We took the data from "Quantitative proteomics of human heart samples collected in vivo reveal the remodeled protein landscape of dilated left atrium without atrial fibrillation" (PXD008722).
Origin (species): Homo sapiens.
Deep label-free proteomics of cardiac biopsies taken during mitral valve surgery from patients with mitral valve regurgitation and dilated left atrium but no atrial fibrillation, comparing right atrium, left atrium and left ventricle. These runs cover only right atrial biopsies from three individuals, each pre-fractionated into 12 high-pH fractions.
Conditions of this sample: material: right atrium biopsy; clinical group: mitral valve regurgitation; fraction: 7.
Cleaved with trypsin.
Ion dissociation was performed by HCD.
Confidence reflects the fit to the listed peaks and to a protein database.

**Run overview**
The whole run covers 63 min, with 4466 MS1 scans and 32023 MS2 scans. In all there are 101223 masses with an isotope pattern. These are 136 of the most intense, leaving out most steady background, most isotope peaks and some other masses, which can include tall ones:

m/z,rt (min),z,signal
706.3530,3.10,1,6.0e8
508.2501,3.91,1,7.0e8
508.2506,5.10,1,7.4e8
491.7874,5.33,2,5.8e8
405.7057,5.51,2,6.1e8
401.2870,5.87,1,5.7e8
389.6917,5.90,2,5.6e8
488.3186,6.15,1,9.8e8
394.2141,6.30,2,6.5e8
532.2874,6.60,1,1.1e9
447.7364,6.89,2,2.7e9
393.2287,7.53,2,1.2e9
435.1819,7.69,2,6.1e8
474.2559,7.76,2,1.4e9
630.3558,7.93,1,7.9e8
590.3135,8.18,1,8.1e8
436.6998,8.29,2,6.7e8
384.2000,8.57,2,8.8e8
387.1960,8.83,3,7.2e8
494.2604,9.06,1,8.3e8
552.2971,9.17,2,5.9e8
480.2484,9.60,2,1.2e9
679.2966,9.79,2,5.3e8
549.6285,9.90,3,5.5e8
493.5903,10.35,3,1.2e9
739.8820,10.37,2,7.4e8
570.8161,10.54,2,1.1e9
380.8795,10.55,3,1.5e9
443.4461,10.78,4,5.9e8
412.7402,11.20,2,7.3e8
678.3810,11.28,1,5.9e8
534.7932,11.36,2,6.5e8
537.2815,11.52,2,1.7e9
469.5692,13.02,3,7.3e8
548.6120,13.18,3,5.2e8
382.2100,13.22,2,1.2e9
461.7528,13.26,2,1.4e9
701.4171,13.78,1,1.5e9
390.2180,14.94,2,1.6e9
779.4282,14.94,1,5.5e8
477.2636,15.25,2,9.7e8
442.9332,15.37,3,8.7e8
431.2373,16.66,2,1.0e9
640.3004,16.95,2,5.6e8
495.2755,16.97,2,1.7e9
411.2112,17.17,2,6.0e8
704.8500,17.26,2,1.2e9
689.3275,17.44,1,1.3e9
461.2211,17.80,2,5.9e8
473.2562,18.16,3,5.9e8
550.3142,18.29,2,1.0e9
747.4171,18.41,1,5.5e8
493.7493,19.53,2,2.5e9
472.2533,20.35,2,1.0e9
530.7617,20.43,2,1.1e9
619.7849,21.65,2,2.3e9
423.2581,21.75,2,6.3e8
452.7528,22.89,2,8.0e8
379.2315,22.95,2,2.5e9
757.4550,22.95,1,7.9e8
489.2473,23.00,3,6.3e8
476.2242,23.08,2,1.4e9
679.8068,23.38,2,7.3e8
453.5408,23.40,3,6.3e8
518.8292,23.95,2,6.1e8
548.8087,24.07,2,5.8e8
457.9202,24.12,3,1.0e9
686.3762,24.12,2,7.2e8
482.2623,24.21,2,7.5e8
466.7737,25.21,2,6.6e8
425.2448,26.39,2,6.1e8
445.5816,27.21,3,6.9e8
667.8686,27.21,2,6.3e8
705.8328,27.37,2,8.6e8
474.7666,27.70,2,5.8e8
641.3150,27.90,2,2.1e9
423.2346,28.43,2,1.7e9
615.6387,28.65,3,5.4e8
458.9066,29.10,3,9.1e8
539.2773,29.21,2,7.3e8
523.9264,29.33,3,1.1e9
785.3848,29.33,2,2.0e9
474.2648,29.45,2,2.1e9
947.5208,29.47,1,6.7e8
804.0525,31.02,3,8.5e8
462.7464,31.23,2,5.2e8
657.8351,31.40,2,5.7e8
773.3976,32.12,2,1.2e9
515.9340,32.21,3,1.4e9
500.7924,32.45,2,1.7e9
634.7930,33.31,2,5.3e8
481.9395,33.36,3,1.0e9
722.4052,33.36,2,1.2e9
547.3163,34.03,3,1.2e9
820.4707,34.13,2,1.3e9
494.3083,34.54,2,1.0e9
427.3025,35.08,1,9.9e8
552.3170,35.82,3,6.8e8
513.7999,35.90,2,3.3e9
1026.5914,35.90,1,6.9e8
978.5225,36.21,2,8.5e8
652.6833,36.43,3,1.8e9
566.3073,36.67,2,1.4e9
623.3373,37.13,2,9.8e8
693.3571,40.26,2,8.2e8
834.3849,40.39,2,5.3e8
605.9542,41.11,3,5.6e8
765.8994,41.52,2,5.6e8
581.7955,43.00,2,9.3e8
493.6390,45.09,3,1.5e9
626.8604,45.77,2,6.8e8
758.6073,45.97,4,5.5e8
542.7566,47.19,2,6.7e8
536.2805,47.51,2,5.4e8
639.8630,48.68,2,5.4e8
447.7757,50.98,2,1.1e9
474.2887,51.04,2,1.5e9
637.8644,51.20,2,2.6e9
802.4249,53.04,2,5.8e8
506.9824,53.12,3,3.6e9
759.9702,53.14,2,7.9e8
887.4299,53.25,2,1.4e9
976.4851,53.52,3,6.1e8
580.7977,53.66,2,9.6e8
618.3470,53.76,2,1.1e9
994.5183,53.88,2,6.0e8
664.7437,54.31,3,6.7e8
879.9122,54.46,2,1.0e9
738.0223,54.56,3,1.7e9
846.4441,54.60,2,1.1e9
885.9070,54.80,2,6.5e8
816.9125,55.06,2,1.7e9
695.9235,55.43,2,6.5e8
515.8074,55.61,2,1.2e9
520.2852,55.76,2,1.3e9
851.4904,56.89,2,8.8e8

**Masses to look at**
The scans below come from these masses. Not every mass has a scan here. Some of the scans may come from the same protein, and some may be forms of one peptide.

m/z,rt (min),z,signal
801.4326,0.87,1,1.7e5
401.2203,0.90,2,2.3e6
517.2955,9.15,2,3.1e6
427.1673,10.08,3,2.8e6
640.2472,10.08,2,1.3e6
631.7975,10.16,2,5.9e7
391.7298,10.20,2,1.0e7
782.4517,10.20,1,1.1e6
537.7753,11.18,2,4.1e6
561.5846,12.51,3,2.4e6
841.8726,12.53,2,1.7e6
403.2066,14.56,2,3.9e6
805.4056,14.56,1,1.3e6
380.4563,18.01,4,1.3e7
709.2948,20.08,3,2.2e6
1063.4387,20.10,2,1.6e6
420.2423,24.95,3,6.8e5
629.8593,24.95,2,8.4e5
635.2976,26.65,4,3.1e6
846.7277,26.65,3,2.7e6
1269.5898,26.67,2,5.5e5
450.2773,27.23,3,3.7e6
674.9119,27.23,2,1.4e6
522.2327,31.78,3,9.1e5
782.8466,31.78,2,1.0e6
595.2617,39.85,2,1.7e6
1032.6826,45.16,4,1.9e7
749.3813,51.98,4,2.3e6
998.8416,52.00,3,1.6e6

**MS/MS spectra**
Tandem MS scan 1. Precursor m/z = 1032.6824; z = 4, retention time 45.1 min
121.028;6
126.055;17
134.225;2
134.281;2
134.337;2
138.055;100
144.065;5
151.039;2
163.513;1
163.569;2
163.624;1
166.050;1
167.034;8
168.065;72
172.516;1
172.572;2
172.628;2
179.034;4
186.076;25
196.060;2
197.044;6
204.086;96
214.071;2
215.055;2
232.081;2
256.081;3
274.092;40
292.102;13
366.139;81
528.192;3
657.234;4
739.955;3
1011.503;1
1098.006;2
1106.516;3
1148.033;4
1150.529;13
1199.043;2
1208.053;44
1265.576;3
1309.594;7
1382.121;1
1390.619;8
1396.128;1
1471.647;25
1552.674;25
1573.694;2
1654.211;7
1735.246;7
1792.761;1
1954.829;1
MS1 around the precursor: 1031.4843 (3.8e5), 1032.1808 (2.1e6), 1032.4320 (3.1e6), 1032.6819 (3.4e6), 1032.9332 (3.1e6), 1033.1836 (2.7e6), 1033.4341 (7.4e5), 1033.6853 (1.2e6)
Fragment assignments: none made
ID: no peptide assigned

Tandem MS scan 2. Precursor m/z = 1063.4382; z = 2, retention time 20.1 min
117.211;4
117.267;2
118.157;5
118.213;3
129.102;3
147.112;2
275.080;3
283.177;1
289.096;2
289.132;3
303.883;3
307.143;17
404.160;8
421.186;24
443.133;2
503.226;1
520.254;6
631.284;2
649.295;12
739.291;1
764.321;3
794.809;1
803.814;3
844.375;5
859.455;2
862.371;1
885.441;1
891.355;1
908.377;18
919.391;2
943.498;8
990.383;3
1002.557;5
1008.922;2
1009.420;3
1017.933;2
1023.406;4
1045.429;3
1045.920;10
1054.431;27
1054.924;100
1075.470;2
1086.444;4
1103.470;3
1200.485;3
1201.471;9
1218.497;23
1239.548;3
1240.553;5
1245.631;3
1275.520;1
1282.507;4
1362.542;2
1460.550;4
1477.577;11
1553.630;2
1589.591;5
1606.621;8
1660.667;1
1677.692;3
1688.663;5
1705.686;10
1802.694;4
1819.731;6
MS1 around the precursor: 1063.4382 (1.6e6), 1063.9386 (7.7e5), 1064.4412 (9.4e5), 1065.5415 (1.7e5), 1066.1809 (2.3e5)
Fragment assignments: y1 = 147.112 | y2 = 307.143 | y3 = 421.186 | y4 = 520.254 | y5 = 649.295 | y6 = 764.321 | y8 = 908.377 | y9 = 1023.406 | y11 = 1282.507 | y13 = 1553.630 | y15(2+) = 862.371 | y16(2+) = 919.391 | b2 = 289.096 | b7 = 844.375 | b9 = 1103.470 | b10 = 1218.497 | b11 = 1275.520 | b12 = 1362.542 | b13 = 1477.577 | b13(2+) = 739.291 | b14 = 1606.621 | b14(2+) = 803.814 | b15 = 1705.686 | b16 = 1819.731 | b17(2+) = 990.383 | y1-H2O = 129.102 | y2-H2O = 289.132 | y3-NH3 = 404.160 | y4-NH3 = 503.226 | y5-H2O = 631.284 | y8-NH3 = 891.355 | b4-NH3 = 443.133 | b9-NH3 = 1086.444 | b10-H2O = 1200.485 | b10-NH3 = 1201.471 | b13-NH3 = 1460.550 | b14-NH3 = 1589.591 | b14-H2O(2+) = 794.809 | b15-NH3 = 1688.663 | b16-NH3 = 1802.694 | a9 = 1075.470 | a15 = 1677.692 | prec-H2O(2+) = 1054.431 | prec-NH3(2+) = 1054.924 | internal C(cam)N = 275.080
ID: QC(cam)NGIRDC(cam)VDGSDEVNC(cam)K - 99%
From: Very low-density lipoprotein receptor (VLDLR, P98155)

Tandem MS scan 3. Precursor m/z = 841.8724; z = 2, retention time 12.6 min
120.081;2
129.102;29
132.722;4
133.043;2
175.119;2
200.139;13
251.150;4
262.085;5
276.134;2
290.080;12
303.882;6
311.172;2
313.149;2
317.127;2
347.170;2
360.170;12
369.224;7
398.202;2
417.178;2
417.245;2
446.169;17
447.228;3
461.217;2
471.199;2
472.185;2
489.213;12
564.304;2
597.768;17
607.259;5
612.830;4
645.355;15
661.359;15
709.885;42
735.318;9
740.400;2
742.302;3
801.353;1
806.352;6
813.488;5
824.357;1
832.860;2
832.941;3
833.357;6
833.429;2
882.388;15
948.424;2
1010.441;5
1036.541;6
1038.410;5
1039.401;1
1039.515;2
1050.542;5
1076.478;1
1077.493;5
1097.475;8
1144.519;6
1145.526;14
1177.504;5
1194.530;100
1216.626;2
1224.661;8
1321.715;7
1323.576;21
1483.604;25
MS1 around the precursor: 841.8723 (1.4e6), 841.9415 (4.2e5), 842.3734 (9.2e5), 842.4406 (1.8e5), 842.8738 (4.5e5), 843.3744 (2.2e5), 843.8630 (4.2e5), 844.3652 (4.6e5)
Fragment assignments: y1 = 175.119 | y4 = 447.228 | y5 = 607.259 | y6 = 735.318 | y7 = 882.388 | y8 = 1010.441 | y9 = 1097.475 | y10 = 1194.530 | y10(2+) = 597.768 | y11 = 1323.576 | y12 = 1483.604 | y12(2+) = 742.302 | y13(2+) = 806.352 | b2 = 200.139 | b3 = 360.170 | b4 = 489.213 | b7 = 801.353 | b8 = 948.424 | b9 = 1076.478 | y10-NH3 = 1177.504 | b4-H2O = 471.199 | b4-NH3 = 472.185 | a4 = 461.217 | prec-H2O(2+) = 832.860 | prec-NH3(2+) = 833.357 | internal C(cam)T = 262.085 | internal QF = 276.134 | internal C(cam)E = 290.080 | internal PSQ = 313.149 | imm F = 120.081 | imm C(cam) = 133.043
ID: AKC(cam)EPSQFQC(cam)TNGR - 99%
From: Very low-density lipoprotein receptor (VLDLR, P98155)
Apparently also in the isolation window: YTPPPHHIGKGEPRP [z=2] - y3 = 369.224 | y7 = 740.400 | y11 = 1224.661 | y12 = 1321.715

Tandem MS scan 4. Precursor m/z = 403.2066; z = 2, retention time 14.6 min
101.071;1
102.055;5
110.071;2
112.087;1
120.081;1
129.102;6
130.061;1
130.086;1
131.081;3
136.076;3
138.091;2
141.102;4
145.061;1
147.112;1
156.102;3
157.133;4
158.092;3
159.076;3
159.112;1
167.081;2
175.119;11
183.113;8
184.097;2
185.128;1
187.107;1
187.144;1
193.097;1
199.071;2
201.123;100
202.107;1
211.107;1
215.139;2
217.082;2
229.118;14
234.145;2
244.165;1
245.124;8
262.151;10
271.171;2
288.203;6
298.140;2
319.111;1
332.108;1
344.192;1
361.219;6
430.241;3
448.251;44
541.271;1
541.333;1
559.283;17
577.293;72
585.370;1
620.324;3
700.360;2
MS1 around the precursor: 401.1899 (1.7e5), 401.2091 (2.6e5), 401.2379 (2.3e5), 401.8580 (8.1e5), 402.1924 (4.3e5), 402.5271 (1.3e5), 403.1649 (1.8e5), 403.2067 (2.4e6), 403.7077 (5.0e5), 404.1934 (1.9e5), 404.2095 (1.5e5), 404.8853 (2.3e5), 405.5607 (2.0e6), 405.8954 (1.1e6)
Fragment assignments: y1 = 175.119 | y2 = 262.151 | y3 = 361.219 | y4 = 448.251 | y5 = 577.293 | b2 = 229.118 | y1-NH3 = 158.092 | y2-NH3 = 245.124 | y3-NH3 = 344.192 | y4-H2O = 430.241 | y5-H2O = 559.283 | b2-H2O = 211.107 | a2 = 201.123 | internal SV-CO = 159.112 | internal SV = 187.107 | internal ES-H2O = 199.071 | internal ES = 217.082 | imm E = 102.055 | imm R-NH3 = 112.087
ID: DLESVSR - 98%
From: Rab GTPase-binding effector protein 2 (RABEP2, Q9H5N1)

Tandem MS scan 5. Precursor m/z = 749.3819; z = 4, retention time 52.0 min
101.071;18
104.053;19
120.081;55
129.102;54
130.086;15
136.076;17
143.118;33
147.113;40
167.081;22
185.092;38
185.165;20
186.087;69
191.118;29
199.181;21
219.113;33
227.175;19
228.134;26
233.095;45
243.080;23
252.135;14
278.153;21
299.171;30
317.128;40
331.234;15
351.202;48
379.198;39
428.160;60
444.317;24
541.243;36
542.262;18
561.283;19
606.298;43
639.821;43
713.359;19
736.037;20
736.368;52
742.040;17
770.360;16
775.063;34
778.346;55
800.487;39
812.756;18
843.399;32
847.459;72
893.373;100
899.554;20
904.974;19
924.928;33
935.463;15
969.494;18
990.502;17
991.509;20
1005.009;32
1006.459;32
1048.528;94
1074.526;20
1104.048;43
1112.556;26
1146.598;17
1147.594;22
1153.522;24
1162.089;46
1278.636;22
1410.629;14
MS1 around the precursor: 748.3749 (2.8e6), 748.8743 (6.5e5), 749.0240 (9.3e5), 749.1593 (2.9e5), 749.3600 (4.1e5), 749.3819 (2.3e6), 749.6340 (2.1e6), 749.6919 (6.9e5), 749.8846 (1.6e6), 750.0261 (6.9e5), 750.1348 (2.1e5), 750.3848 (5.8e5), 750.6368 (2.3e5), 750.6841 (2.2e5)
Fragment assignments: y1 = 147.113 | y3 = 331.234 | y4 = 444.317 | y7 = 800.487 | y8 = 899.554 | y15(2+) = 847.459 | y16(2+) = 904.974 | y17(2+) = 969.494 | y18(2+) = 1005.009 | y19(2+) = 1048.528 | y20(2+) = 1112.556 | y20(3+) = 742.040 | y21(2+) = 1162.089 | y21(3+) = 775.063 | y22(3+) = 812.756 | y1-H2O = 129.102 | y1-NH3 = 130.086 | y20-NH3(2+) = 1104.048 | b2-H2O = 243.080 | b4-H2O = 428.160 | b5-H2O = 541.243 | a2 = 233.095 | internal GQL = 299.171 | internal MGQ = 317.128 | imm Q = 101.071 | imm M = 104.053
ID: EMGQLIVQSAEDPEKSESHVIQDIALK - 99%
From: DENN domain-containing protein 10 (DENND10, Q8TCE6)

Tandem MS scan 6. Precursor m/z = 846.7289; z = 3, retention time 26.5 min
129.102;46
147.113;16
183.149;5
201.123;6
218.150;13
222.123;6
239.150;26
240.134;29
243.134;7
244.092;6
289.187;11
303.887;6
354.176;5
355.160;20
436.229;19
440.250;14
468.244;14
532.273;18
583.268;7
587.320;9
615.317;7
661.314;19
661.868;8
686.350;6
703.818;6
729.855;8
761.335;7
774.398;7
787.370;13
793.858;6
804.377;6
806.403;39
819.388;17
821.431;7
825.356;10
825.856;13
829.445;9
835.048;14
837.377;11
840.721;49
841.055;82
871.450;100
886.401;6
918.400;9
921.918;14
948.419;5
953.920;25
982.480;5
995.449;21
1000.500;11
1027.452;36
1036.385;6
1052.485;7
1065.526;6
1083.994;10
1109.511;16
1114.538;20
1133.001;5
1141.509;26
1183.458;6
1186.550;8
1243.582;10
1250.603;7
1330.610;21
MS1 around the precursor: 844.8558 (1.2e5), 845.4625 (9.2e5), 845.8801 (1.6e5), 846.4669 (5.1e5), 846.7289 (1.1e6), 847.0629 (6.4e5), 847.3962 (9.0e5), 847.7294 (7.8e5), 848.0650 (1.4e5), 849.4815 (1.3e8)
Fragment assignments: y1 = 147.113 | y2 = 218.150 | y3 = 289.187 | y5 = 532.273 | y6 = 661.314 | y7 = 774.398 | y8 = 871.450 | y8(2+) = 436.229 | y9 = 1000.500 | y10 = 1114.538 | y11 = 1243.582 | y12 = 1330.610 | y13(2+) = 729.855 | y14(2+) = 787.370 | y16(2+) = 918.400 | y17(2+) = 953.920 | y18(2+) = 1027.452 | y19(2+) = 1083.994 | y20(2+) = 1141.509 | y1-H2O = 129.102 | y2-NH3 = 201.123 | y9-H2O = 982.480 | y16-CH4SO(2+) = 886.401 | y17-CH4SO(2+) = 921.918 | y20-CH4SO(2+) = 1109.511 | y20-NH3(2+) = 1133.001 | b2-H2O = 239.150 | b2-NH3 = 240.134 | b3-H2O = 354.176 | b3-NH3 = 355.160 | b4-NH3 = 468.244 | b5-NH3 = 615.317 | b6-NH3 = 686.350 | b8-NH3 = 948.419 | b12-H2O(2+) = 703.818 | b13-NH3(2+) = 761.335 | b14-H2O(2+) = 825.356 | b14-NH3(2+) = 825.856 | b17-NH3(2+) = 995.449 | prec-H2O(3+) = 840.721 | prec-NH3(3+) = 841.055 | internal IE = 243.134 | internal EN = 244.092 | internal PIENE = 583.268
ID: QKDIFAM(ox)DDKSENEPIENEAAK - 99%
From: Succinate--CoA ligase [GDP-forming] subunit beta, mitochondrial (SUCLG2, Q96I99)

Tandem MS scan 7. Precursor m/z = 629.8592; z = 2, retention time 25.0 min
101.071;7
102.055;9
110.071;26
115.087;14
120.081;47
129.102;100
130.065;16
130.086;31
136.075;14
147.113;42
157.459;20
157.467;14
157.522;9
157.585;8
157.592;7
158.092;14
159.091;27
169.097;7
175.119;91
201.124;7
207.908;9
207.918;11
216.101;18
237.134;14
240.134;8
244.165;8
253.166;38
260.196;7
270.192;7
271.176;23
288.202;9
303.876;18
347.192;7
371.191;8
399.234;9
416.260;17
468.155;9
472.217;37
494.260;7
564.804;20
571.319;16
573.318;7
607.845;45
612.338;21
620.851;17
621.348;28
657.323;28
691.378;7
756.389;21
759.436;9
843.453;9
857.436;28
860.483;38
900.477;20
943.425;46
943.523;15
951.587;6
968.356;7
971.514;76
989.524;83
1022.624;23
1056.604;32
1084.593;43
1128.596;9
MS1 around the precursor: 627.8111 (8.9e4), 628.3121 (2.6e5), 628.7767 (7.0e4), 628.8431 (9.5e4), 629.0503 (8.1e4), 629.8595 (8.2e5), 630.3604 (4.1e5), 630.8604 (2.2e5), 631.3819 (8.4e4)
Fragment assignments: y1 = 175.119 | y2 = 288.202 | y4 = 416.260 | y7 = 759.436 | y8 = 860.483 | y9 = 989.524 | y10(2+) = 573.318 | b2 = 270.192 | b3 = 399.234 | b7 = 843.453 | b8 = 900.477 | b9 = 971.514 | b10 = 1084.593 | y1-NH3 = 158.092 | y2-NH3 = 271.176 | y10-NH3 = 1128.596 | y10-NH3(2+) = 564.804 | b2-NH3 = 253.166 | a9 = 943.523 | a10 = 1056.604 | prec-H2O(2+) = 620.851 | prec-NH3(2+) = 621.348 | imm E = 102.055
ID: LRETETLGALR - 99%
From: EVI5-like protein (EVI5L, Q96CN4)

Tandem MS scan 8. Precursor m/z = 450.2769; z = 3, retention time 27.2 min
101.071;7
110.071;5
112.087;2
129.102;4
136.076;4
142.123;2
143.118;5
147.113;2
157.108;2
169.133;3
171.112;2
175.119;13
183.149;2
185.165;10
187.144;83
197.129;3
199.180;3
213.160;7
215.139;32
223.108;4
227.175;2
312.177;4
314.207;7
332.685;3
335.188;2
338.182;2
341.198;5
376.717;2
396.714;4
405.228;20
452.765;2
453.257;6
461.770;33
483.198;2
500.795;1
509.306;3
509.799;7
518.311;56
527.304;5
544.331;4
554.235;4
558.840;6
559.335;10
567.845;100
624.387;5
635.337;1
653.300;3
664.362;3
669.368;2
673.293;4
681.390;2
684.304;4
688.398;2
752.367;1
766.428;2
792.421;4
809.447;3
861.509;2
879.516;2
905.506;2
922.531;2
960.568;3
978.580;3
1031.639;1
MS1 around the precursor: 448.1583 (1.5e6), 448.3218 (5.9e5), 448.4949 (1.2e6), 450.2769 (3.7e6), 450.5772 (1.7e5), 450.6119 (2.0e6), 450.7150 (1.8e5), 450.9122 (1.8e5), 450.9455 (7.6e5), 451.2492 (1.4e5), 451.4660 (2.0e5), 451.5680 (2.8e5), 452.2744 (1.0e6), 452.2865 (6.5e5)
Fragment assignments: y1 = 175.119 | y5 = 544.331 | y6 = 681.390 | y6(2+) = 341.198 | y7(2+) = 376.717 | y8 = 809.447 | y8(2+) = 405.228 | y9 = 922.531 | y9(2+) = 461.770 | y10(2+) = 518.311 | y11(2+) = 567.845 | y12(2+) = 624.387 | b2 = 215.139 | b3 = 314.207 | y1-H2O = 157.108 | y5-NH3 = 527.304 | y6-NH3 = 664.362 | y6-NH3(2+) = 332.685 | y8-NH3 = 792.421 | y8-NH3(2+) = 396.714 | y9-NH3 = 905.506 | y9-NH3(2+) = 453.257 | y11-NH3(2+) = 559.335 | b2-H2O = 197.129 | b11-H2O(2+) = 500.795 | a2 = 187.144 | internal LG-CO = 143.118 | internal LG = 171.112 | internal LV-CO = 185.165 | internal LL-CO = 199.180 | internal LV = 213.160 | internal LL = 227.175 | imm H = 110.071 | imm R-NH3 = 112.087
ID: TLVLLGAHGVGRR - 99%
From: Peripheral plasma membrane protein CASK (CASK, O14936)

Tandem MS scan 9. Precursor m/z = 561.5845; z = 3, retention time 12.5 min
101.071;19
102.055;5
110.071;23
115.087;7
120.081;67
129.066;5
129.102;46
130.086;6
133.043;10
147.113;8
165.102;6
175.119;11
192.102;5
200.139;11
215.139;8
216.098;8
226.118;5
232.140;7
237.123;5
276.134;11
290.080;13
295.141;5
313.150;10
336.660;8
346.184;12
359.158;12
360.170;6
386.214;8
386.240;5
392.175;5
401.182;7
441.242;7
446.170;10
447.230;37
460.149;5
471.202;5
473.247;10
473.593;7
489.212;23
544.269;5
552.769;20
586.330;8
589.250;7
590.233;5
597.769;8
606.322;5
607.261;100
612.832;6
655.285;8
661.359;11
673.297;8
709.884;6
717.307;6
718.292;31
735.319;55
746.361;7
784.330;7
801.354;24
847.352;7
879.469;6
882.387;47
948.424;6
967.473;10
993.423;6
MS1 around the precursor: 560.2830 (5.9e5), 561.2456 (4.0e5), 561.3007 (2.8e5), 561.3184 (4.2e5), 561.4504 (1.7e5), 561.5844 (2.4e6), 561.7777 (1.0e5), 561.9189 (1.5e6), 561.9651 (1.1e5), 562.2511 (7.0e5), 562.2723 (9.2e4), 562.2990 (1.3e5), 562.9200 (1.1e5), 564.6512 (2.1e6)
Same neutral mass as scan 3, in a different charge state and at about the same time. Recurring here: scan 3's b7, b8, y1, y4, y5, y6, y7 and y10(2+).
Fragment assignments: y1 = 175.119 | y2 = 232.140 | y3 = 346.184 | y4 = 447.230 | y5 = 607.261 | y6 = 735.319 | y7 = 882.387 | y10(2+) = 597.769 | b2 = 200.139 | b3 = 360.170 | b4 = 489.212 | b6 = 673.297 | b7 = 801.354 | b7(2+) = 401.182 | b8 = 948.424 | y5-H2O = 589.250 | y5-NH3 = 590.233 | y6-H2O = 717.307 | y6-NH3 = 718.292 | y6-H2O(2+) = 359.158 | y8-NH3 = 993.423 | b4-H2O = 471.202 | b6-H2O = 655.285 | b7-NH3 = 784.330 | b7-H2O(2+) = 392.175 | internal SQ = 216.098 | internal QF = 276.134 | internal C(cam)E = 290.080 | internal PSQ-H2O = 295.141 | internal PSQ = 313.150 | imm Q = 101.071 | imm E = 102.055 | imm F = 120.081 | imm C(cam) = 133.043
ID: AKC(cam)EPSQFQC(cam)TNGR - 98%
From: Very low-density lipoprotein receptor (VLDLR, P98155)

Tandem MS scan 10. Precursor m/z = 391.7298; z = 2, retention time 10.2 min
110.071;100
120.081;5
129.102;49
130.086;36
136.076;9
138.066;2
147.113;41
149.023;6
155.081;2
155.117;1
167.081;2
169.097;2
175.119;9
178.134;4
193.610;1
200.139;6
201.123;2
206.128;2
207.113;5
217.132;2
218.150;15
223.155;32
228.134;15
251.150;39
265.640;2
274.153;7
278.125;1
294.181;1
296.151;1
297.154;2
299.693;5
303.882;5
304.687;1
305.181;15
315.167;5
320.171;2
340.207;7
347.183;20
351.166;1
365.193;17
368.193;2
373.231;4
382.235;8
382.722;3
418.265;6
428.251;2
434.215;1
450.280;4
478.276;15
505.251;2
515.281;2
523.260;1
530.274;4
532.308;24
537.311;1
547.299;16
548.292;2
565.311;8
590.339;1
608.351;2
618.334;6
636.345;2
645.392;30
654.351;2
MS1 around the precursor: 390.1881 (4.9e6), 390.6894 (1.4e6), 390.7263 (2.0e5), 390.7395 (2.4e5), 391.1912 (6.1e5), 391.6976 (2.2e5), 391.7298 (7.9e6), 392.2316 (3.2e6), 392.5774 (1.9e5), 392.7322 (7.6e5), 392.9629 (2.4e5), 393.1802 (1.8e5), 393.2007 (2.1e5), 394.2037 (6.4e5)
Fragment assignments: y1 = 147.113 | y2 = 218.150 | y3 = 305.181 | y4 = 418.265 | y5 = 532.308 | y6 = 645.392 | b2 = 251.150 | b3 = 365.193 | b4 = 478.276 | b5 = 565.311 | b6 = 636.345 | y1-H2O = 129.102 | y1-NH3 = 130.086 | y2-H2O = 200.139 | y2-NH3 = 201.123 | y5-NH3 = 515.281 | b3-H2O = 347.183 | b5-H2O = 547.299 | b5-H2O(2+) = 274.153 | b6-H2O = 618.334 | a2 = 223.155 | a4 = 450.280 | a5 = 537.311 | a6 = 608.351 | prec-H2O(2+) = 382.722 | internal LN = 228.134 | internal NLS-H2O = 297.154 | internal NLS = 315.167 | internal LNLS = 428.251 | imm H = 110.071
ID: HLNLSAK - 99%
From: Rho GTPase-activating protein 10 (ARHGAP10, A1A4S6) (or a close relative)

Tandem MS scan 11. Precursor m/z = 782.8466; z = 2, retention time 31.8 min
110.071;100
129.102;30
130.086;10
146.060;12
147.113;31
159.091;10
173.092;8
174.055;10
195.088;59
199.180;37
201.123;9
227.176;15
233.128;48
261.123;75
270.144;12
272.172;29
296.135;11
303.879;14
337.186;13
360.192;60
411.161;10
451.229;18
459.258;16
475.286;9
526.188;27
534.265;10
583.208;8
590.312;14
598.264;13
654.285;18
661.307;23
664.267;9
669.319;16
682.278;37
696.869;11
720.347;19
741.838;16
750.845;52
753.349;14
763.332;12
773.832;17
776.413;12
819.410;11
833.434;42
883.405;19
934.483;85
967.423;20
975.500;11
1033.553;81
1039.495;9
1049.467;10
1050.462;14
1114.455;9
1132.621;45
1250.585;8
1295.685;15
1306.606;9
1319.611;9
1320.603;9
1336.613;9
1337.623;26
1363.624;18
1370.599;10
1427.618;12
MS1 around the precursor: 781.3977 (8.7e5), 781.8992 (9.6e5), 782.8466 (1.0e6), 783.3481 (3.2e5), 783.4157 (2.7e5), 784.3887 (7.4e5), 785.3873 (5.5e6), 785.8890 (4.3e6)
Fragment assignments: y1 = 147.113 | y2 = 337.186 | y3 = 451.229 | y4 = 598.264 | y6 = 883.405 | y8 = 1039.495 | y11 = 1370.599 | y12 = 1427.618 | b2 = 195.088 | b3 = 296.135 | b4 = 411.161 | b5 = 526.188 | b6 = 583.208 | b7 = 682.278 | b9 = 967.423 | b10 = 1114.455 | y1-H2O = 129.102 | y1-NH3 = 130.086 | y4-CH4SO = 534.265 | y5-CH4SO = 720.347 | y6-CH4SO = 819.410 | y8-CH4SO = 975.500 | y11-CH4SO = 1306.606 | y12-CH4SO = 1363.624 | b7-H2O = 664.267 | b8-H2O = 763.332 | b10-CH4SO = 1050.462 | a7 = 654.285 | prec-CH4SO(2+) = 750.845 | prec-H2O(2+) = 773.832 | imm H = 110.071 | imm W = 159.091
ID: HGTDDGVVWM(ox)NW(kyn)K - 90%
From: Fibrinogen beta chain (FGB, P02675)

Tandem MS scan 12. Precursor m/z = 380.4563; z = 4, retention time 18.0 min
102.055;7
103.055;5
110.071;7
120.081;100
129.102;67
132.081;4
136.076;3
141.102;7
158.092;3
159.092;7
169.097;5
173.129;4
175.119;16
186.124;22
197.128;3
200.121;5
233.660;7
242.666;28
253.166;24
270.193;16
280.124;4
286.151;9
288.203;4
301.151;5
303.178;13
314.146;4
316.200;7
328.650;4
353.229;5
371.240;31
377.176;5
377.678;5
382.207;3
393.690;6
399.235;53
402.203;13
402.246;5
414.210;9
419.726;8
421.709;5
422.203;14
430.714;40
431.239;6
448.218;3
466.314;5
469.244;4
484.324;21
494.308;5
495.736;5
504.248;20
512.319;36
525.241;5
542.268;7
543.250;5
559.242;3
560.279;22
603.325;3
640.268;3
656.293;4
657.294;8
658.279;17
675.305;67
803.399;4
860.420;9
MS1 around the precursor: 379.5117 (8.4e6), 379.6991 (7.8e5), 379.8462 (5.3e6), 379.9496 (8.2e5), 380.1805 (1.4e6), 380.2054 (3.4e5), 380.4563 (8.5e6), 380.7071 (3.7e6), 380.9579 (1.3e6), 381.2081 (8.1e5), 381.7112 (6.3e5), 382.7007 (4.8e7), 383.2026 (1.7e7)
Fragment assignments: y1 = 175.119 | y2 = 303.178 | y3 = 431.239 | y4 = 560.279 | y5 = 675.305 | y6 = 803.399 | y6(2+) = 402.203 | y7 = 860.420 | y7(2+) = 430.714 | y8(2+) = 504.248 | y11(3+) = 469.244 | b2 = 270.193 | b3 = 399.235 | b3(2+) = 200.121 | b4 = 512.319 | y1-NH3 = 158.092 | y2-NH3 = 286.151 | y3-NH3 = 414.210 | y4-H2O = 542.268 | y4-NH3 = 543.250 | y5-H2O = 657.294 | y5-NH3 = 658.279 | y6-NH3(2+) = 393.690 | y7-H2O(2+) = 421.709 | y7-NH3(2+) = 422.203 | y8-NH3(2+) = 495.736 | b2-NH3 = 253.166 | b3-NH3 = 382.207 | b4-H2O = 494.308 | a3 = 371.240 | a4 = 484.324 | internal GK = 186.124 | internal GKD = 301.151 | internal FGKD = 448.218 | imm E = 102.055 | imm F = 120.081
ID: LRELFGKDEQQR - 99%
From: Complex I assembly factor TIMMDC1, mitochondrial (TIMMDC1, Q9NPL8)

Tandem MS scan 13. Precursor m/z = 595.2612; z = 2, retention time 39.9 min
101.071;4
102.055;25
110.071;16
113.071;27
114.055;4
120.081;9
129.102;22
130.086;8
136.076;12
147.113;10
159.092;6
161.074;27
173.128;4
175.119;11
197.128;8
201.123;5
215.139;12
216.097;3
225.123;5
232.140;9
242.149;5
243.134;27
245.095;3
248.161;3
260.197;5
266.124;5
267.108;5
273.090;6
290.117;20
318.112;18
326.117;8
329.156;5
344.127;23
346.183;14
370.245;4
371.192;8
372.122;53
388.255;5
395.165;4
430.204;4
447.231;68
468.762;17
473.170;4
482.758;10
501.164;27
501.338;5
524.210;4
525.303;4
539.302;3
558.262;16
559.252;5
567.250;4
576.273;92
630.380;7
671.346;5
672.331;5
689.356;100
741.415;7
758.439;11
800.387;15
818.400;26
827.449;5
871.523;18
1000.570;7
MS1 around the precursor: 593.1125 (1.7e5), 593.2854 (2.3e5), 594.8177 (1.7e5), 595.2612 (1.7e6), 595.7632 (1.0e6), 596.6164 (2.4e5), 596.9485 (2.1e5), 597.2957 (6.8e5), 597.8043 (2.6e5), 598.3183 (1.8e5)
Fragment assignments: none made
ID: no peptide assigned

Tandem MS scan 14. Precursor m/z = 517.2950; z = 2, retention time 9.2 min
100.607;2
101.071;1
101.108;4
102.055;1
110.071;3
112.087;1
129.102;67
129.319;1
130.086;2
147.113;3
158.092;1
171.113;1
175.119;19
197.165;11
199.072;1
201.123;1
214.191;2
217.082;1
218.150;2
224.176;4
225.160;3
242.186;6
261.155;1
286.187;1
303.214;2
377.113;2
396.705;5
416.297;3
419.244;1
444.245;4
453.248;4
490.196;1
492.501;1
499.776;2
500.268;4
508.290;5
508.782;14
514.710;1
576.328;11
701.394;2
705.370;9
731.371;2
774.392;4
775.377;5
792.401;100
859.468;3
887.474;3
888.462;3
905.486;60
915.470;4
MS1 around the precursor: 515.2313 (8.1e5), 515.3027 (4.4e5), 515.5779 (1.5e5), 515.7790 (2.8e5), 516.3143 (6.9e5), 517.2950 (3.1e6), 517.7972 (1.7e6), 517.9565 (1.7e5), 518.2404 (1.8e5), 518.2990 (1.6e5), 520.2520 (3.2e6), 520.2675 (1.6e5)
Fragment assignments: y1 = 175.119 | y2 = 303.214 | y3 = 416.297 | y4 = 576.328 | y5 = 705.370 | y6 = 792.401 | y6(2+) = 396.705 | y7 = 905.486 | y7(2+) = 453.248 | b2 = 242.186 | b6 = 731.371 | b7 = 859.468 | y1-NH3 = 158.092 | y2-NH3 = 286.187 | y6-H2O = 774.392 | y6-NH3 = 775.377 | y7-H2O = 887.474 | y7-NH3 = 888.462 | y7-H2O(2+) = 444.245 | b2-H2O = 224.176 | b2-NH3 = 225.160 | a1 = 101.108 | a2 = 214.191 | prec-H2O(2+) = 508.290 | prec-NH3(2+) = 508.782 | internal SE-H2O = 199.072 | internal LS = 201.123 | internal SE = 217.082 | internal SEC(cam) = 377.113 | internal LSEC(cam) = 490.196 | imm E = 102.055 | imm R-NH3 = 112.087
ID: KLSEC(cam)LKR - 99%
From: Apoptosis regulator BAX (BAX, Q07812)

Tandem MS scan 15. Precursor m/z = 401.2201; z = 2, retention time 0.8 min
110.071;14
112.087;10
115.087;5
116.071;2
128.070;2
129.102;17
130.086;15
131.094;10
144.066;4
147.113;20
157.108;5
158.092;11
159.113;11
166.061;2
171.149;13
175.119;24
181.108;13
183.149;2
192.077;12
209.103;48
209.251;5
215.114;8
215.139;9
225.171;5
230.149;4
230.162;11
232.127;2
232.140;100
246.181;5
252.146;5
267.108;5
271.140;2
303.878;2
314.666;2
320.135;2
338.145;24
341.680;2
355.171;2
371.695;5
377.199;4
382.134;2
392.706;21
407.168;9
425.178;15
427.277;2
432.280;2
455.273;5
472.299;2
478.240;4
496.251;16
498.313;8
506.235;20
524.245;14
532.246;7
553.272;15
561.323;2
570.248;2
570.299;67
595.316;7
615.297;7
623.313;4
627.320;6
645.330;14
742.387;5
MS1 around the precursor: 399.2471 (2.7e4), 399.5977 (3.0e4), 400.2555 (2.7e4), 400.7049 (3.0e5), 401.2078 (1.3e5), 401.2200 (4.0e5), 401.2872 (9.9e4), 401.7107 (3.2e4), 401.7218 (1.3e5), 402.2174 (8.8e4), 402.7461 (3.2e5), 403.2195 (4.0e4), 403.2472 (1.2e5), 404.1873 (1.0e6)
Fragment assignments: y1 = 175.119 | y2 = 232.140 | y5 = 532.246 | y6 = 645.330 | b4 = 455.273 | b5 = 570.299 | b6 = 627.320 | y1-H2O = 157.108 | y1-NH3 = 158.092 | y2-NH3 = 215.114 | b5-NH3 = 553.272 | a4 = 427.277 | prec-NH3(2+) = 392.706 | imm R-NH3 = 112.087
ID: RLNADGR - 98%
From: DnaJ homolog subfamily B member 4 (DNAJB4, Q9UDY4)

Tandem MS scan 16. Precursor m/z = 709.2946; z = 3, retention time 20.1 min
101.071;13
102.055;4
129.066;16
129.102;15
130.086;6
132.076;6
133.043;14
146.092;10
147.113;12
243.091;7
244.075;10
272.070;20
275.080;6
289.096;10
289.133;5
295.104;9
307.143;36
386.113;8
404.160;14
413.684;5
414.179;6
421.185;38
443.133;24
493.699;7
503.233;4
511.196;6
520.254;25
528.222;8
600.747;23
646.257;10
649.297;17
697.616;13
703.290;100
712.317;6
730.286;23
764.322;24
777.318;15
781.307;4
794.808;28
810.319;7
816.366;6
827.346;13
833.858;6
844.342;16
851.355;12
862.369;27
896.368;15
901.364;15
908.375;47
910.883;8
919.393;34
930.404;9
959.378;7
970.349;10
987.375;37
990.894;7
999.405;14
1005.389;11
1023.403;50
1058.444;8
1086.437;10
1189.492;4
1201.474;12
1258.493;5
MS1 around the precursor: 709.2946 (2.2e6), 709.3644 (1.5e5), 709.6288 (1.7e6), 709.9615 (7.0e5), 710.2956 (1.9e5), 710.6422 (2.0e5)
The same neutral mass as scan 2, in a different charge state and at about the same time. Shared peaks include scan 2's y3, y4, y5, y6, y8, y9, y15(2+) and y16(2+).
Fragment assignments: y1 = 147.113 | y2 = 307.143 | y3 = 421.185 | y4 = 520.254 | y5 = 649.297 | y6 = 764.322 | y7 = 851.355 | y8 = 908.375 | y9 = 1023.403 | y13(2+) = 777.318 | y14(2+) = 833.858 | y15(2+) = 862.369 | y16(2+) = 919.393 | y17(2+) = 999.405 | b2 = 289.096 | y1-H2O = 129.102 | y1-NH3 = 130.086 | y2-H2O = 289.133 | y3-NH3 = 404.160 | y9-H2O = 1005.389 | y16-NH3(2+) = 910.883 | y17-NH3(2+) = 990.894 | b2-NH3 = 272.070 | b3-NH3 = 386.113 | b4-NH3 = 443.133 | b6-NH3 = 712.317 | b7-NH3 = 827.346 | b7-H2O(2+) = 413.684 | b7-NH3(2+) = 414.179 | b8-NH3 = 987.375 | b8-H2O(2+) = 493.699 | b9-NH3 = 1086.437 | b10-NH3 = 1201.474 | b10-H2O(2+) = 600.747 | b11-NH3 = 1258.493 | b13-H2O(2+) = 730.286 | b14-H2O(2+) = 794.808 | b15-H2O(2+) = 844.342 | b16-H2O(2+) = 901.364 | a1 = 101.071 | prec-H2O(3+) = 703.290 | internal C(cam)N = 275.080 | imm E = 102.055 | imm C(cam) = 133.043
ID: QC(cam)NGIRDC(cam)VDGSDEVNC(cam)K - 99%
From: Very low-density lipoprotein receptor (VLDLR, P98155)

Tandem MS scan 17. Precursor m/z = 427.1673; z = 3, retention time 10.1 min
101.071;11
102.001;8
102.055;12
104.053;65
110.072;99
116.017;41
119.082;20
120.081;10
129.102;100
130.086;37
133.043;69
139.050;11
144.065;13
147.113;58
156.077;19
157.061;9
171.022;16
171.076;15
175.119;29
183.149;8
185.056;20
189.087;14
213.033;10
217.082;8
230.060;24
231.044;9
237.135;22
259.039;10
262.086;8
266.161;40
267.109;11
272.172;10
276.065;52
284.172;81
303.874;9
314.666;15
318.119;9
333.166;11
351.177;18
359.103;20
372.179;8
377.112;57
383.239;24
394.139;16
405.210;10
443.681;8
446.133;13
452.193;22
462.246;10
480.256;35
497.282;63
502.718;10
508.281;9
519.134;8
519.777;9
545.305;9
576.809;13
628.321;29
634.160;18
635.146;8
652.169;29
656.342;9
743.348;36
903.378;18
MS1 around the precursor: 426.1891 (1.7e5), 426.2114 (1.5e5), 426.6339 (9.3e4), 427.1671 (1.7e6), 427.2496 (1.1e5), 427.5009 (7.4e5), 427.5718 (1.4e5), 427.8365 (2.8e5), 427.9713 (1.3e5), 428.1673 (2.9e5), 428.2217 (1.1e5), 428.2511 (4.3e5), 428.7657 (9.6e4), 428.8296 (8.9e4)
Fragment assignments: y1 = 147.113 | y2 = 284.172 | y3 = 383.239 | y4 = 497.282 | y5 = 628.321 | y5(2+) = 314.666 | y6 = 743.348 | y6(2+) = 372.179 | y7 = 903.378 | y7(2+) = 452.193 | y8(2+) = 502.718 | b2 = 276.065 | b3 = 377.112 | b5 = 652.169 | y1-H2O = 129.102 | y1-NH3 = 130.086 | y2-H2O = 266.161 | y4-NH3 = 480.256 | y7-NH3(2+) = 443.681 | b3-H2O = 359.103 | b4-H2O = 519.134 | b5-H2O = 634.160 | a1 = 133.043 | internal DT-CO = 189.087 | internal DT = 217.082 | internal VH = 237.135 | internal TC(cam) = 262.086 | internal NVH = 351.177 | imm M = 104.053 | imm H = 110.072
ID: C(cam)DTC(cam)DMNVHK - 99%
From: Protein kinase C alpha type (PRKCA, P17252)

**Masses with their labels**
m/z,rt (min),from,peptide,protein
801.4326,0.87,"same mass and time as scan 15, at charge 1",RLNADGR,DNAJB4
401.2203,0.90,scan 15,RLNADGR,DNAJB4
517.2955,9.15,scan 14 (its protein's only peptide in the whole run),KLSEC(cam)LKR,BAX (rests on one peptide)
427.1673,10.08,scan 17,C(cam)DTC(cam)DMNVHK,PRKCA
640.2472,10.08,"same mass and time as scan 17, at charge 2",C(cam)DTC(cam)DMNVHK,PRKCA
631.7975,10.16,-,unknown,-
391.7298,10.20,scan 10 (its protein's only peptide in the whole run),HLNLSAK,ARHGAP10 (or a close relative) (rests on one peptide)
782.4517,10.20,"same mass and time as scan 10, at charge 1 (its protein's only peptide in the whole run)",HLNLSAK,ARHGAP10 (or a close relative) (rests on one peptide)
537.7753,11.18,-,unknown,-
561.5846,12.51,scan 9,AKC(cam)EPSQFQC(cam)TNGR,VLDLR
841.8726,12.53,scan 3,AKC(cam)EPSQFQC(cam)TNGR,VLDLR
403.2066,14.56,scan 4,DLESVSR,RABEP2
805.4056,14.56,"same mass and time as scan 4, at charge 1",DLESVSR,RABEP2
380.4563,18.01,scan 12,LRELFGKDEQQR,TIMMDC1
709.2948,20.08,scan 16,QC(cam)NGIRDC(cam)VDGSDEVNC(cam)K,VLDLR
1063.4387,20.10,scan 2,QC(cam)NGIRDC(cam)VDGSDEVNC(cam)K,VLDLR
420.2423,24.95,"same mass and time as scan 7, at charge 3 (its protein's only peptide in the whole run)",LRETETLGALR,EVI5L (rests on one peptide)
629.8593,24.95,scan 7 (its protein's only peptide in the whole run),LRETETLGALR,EVI5L (rests on one peptide)
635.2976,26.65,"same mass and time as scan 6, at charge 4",QKDIFAM(ox)DDKSENEPIENEAAK,SUCLG2
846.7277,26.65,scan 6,QKDIFAM(ox)DDKSENEPIENEAAK,SUCLG2
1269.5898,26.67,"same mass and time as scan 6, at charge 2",QKDIFAM(ox)DDKSENEPIENEAAK,SUCLG2
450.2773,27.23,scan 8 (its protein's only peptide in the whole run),TLVLLGAHGVGRR,CASK (rests on one peptide)
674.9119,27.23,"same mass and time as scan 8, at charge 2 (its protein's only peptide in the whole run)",TLVLLGAHGVGRR,CASK (rests on one peptide)
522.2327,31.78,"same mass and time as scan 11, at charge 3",HGTDDGVVWM(ox)NW(kyn)K,FGB
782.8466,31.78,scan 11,HGTDDGVVWM(ox)NW(kyn)K,FGB
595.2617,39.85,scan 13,unknown,-
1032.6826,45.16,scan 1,unknown,-
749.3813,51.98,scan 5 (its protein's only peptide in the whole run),EMGQLIVQSAEDPEKSESHVIQDIALK,DENND10 (rests on one peptide)
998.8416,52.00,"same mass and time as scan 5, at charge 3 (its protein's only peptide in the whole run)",EMGQLIVQSAEDPEKSESHVIQDIALK,DENND10 (rests on one peptide)

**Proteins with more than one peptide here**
- Scans 2, 3, 9 and 16: 2 peptides of Very low-density lipoprotein receptor (VLDLR, P98155). These scans cover residues 31-44 and 296-313 of its 873 residues.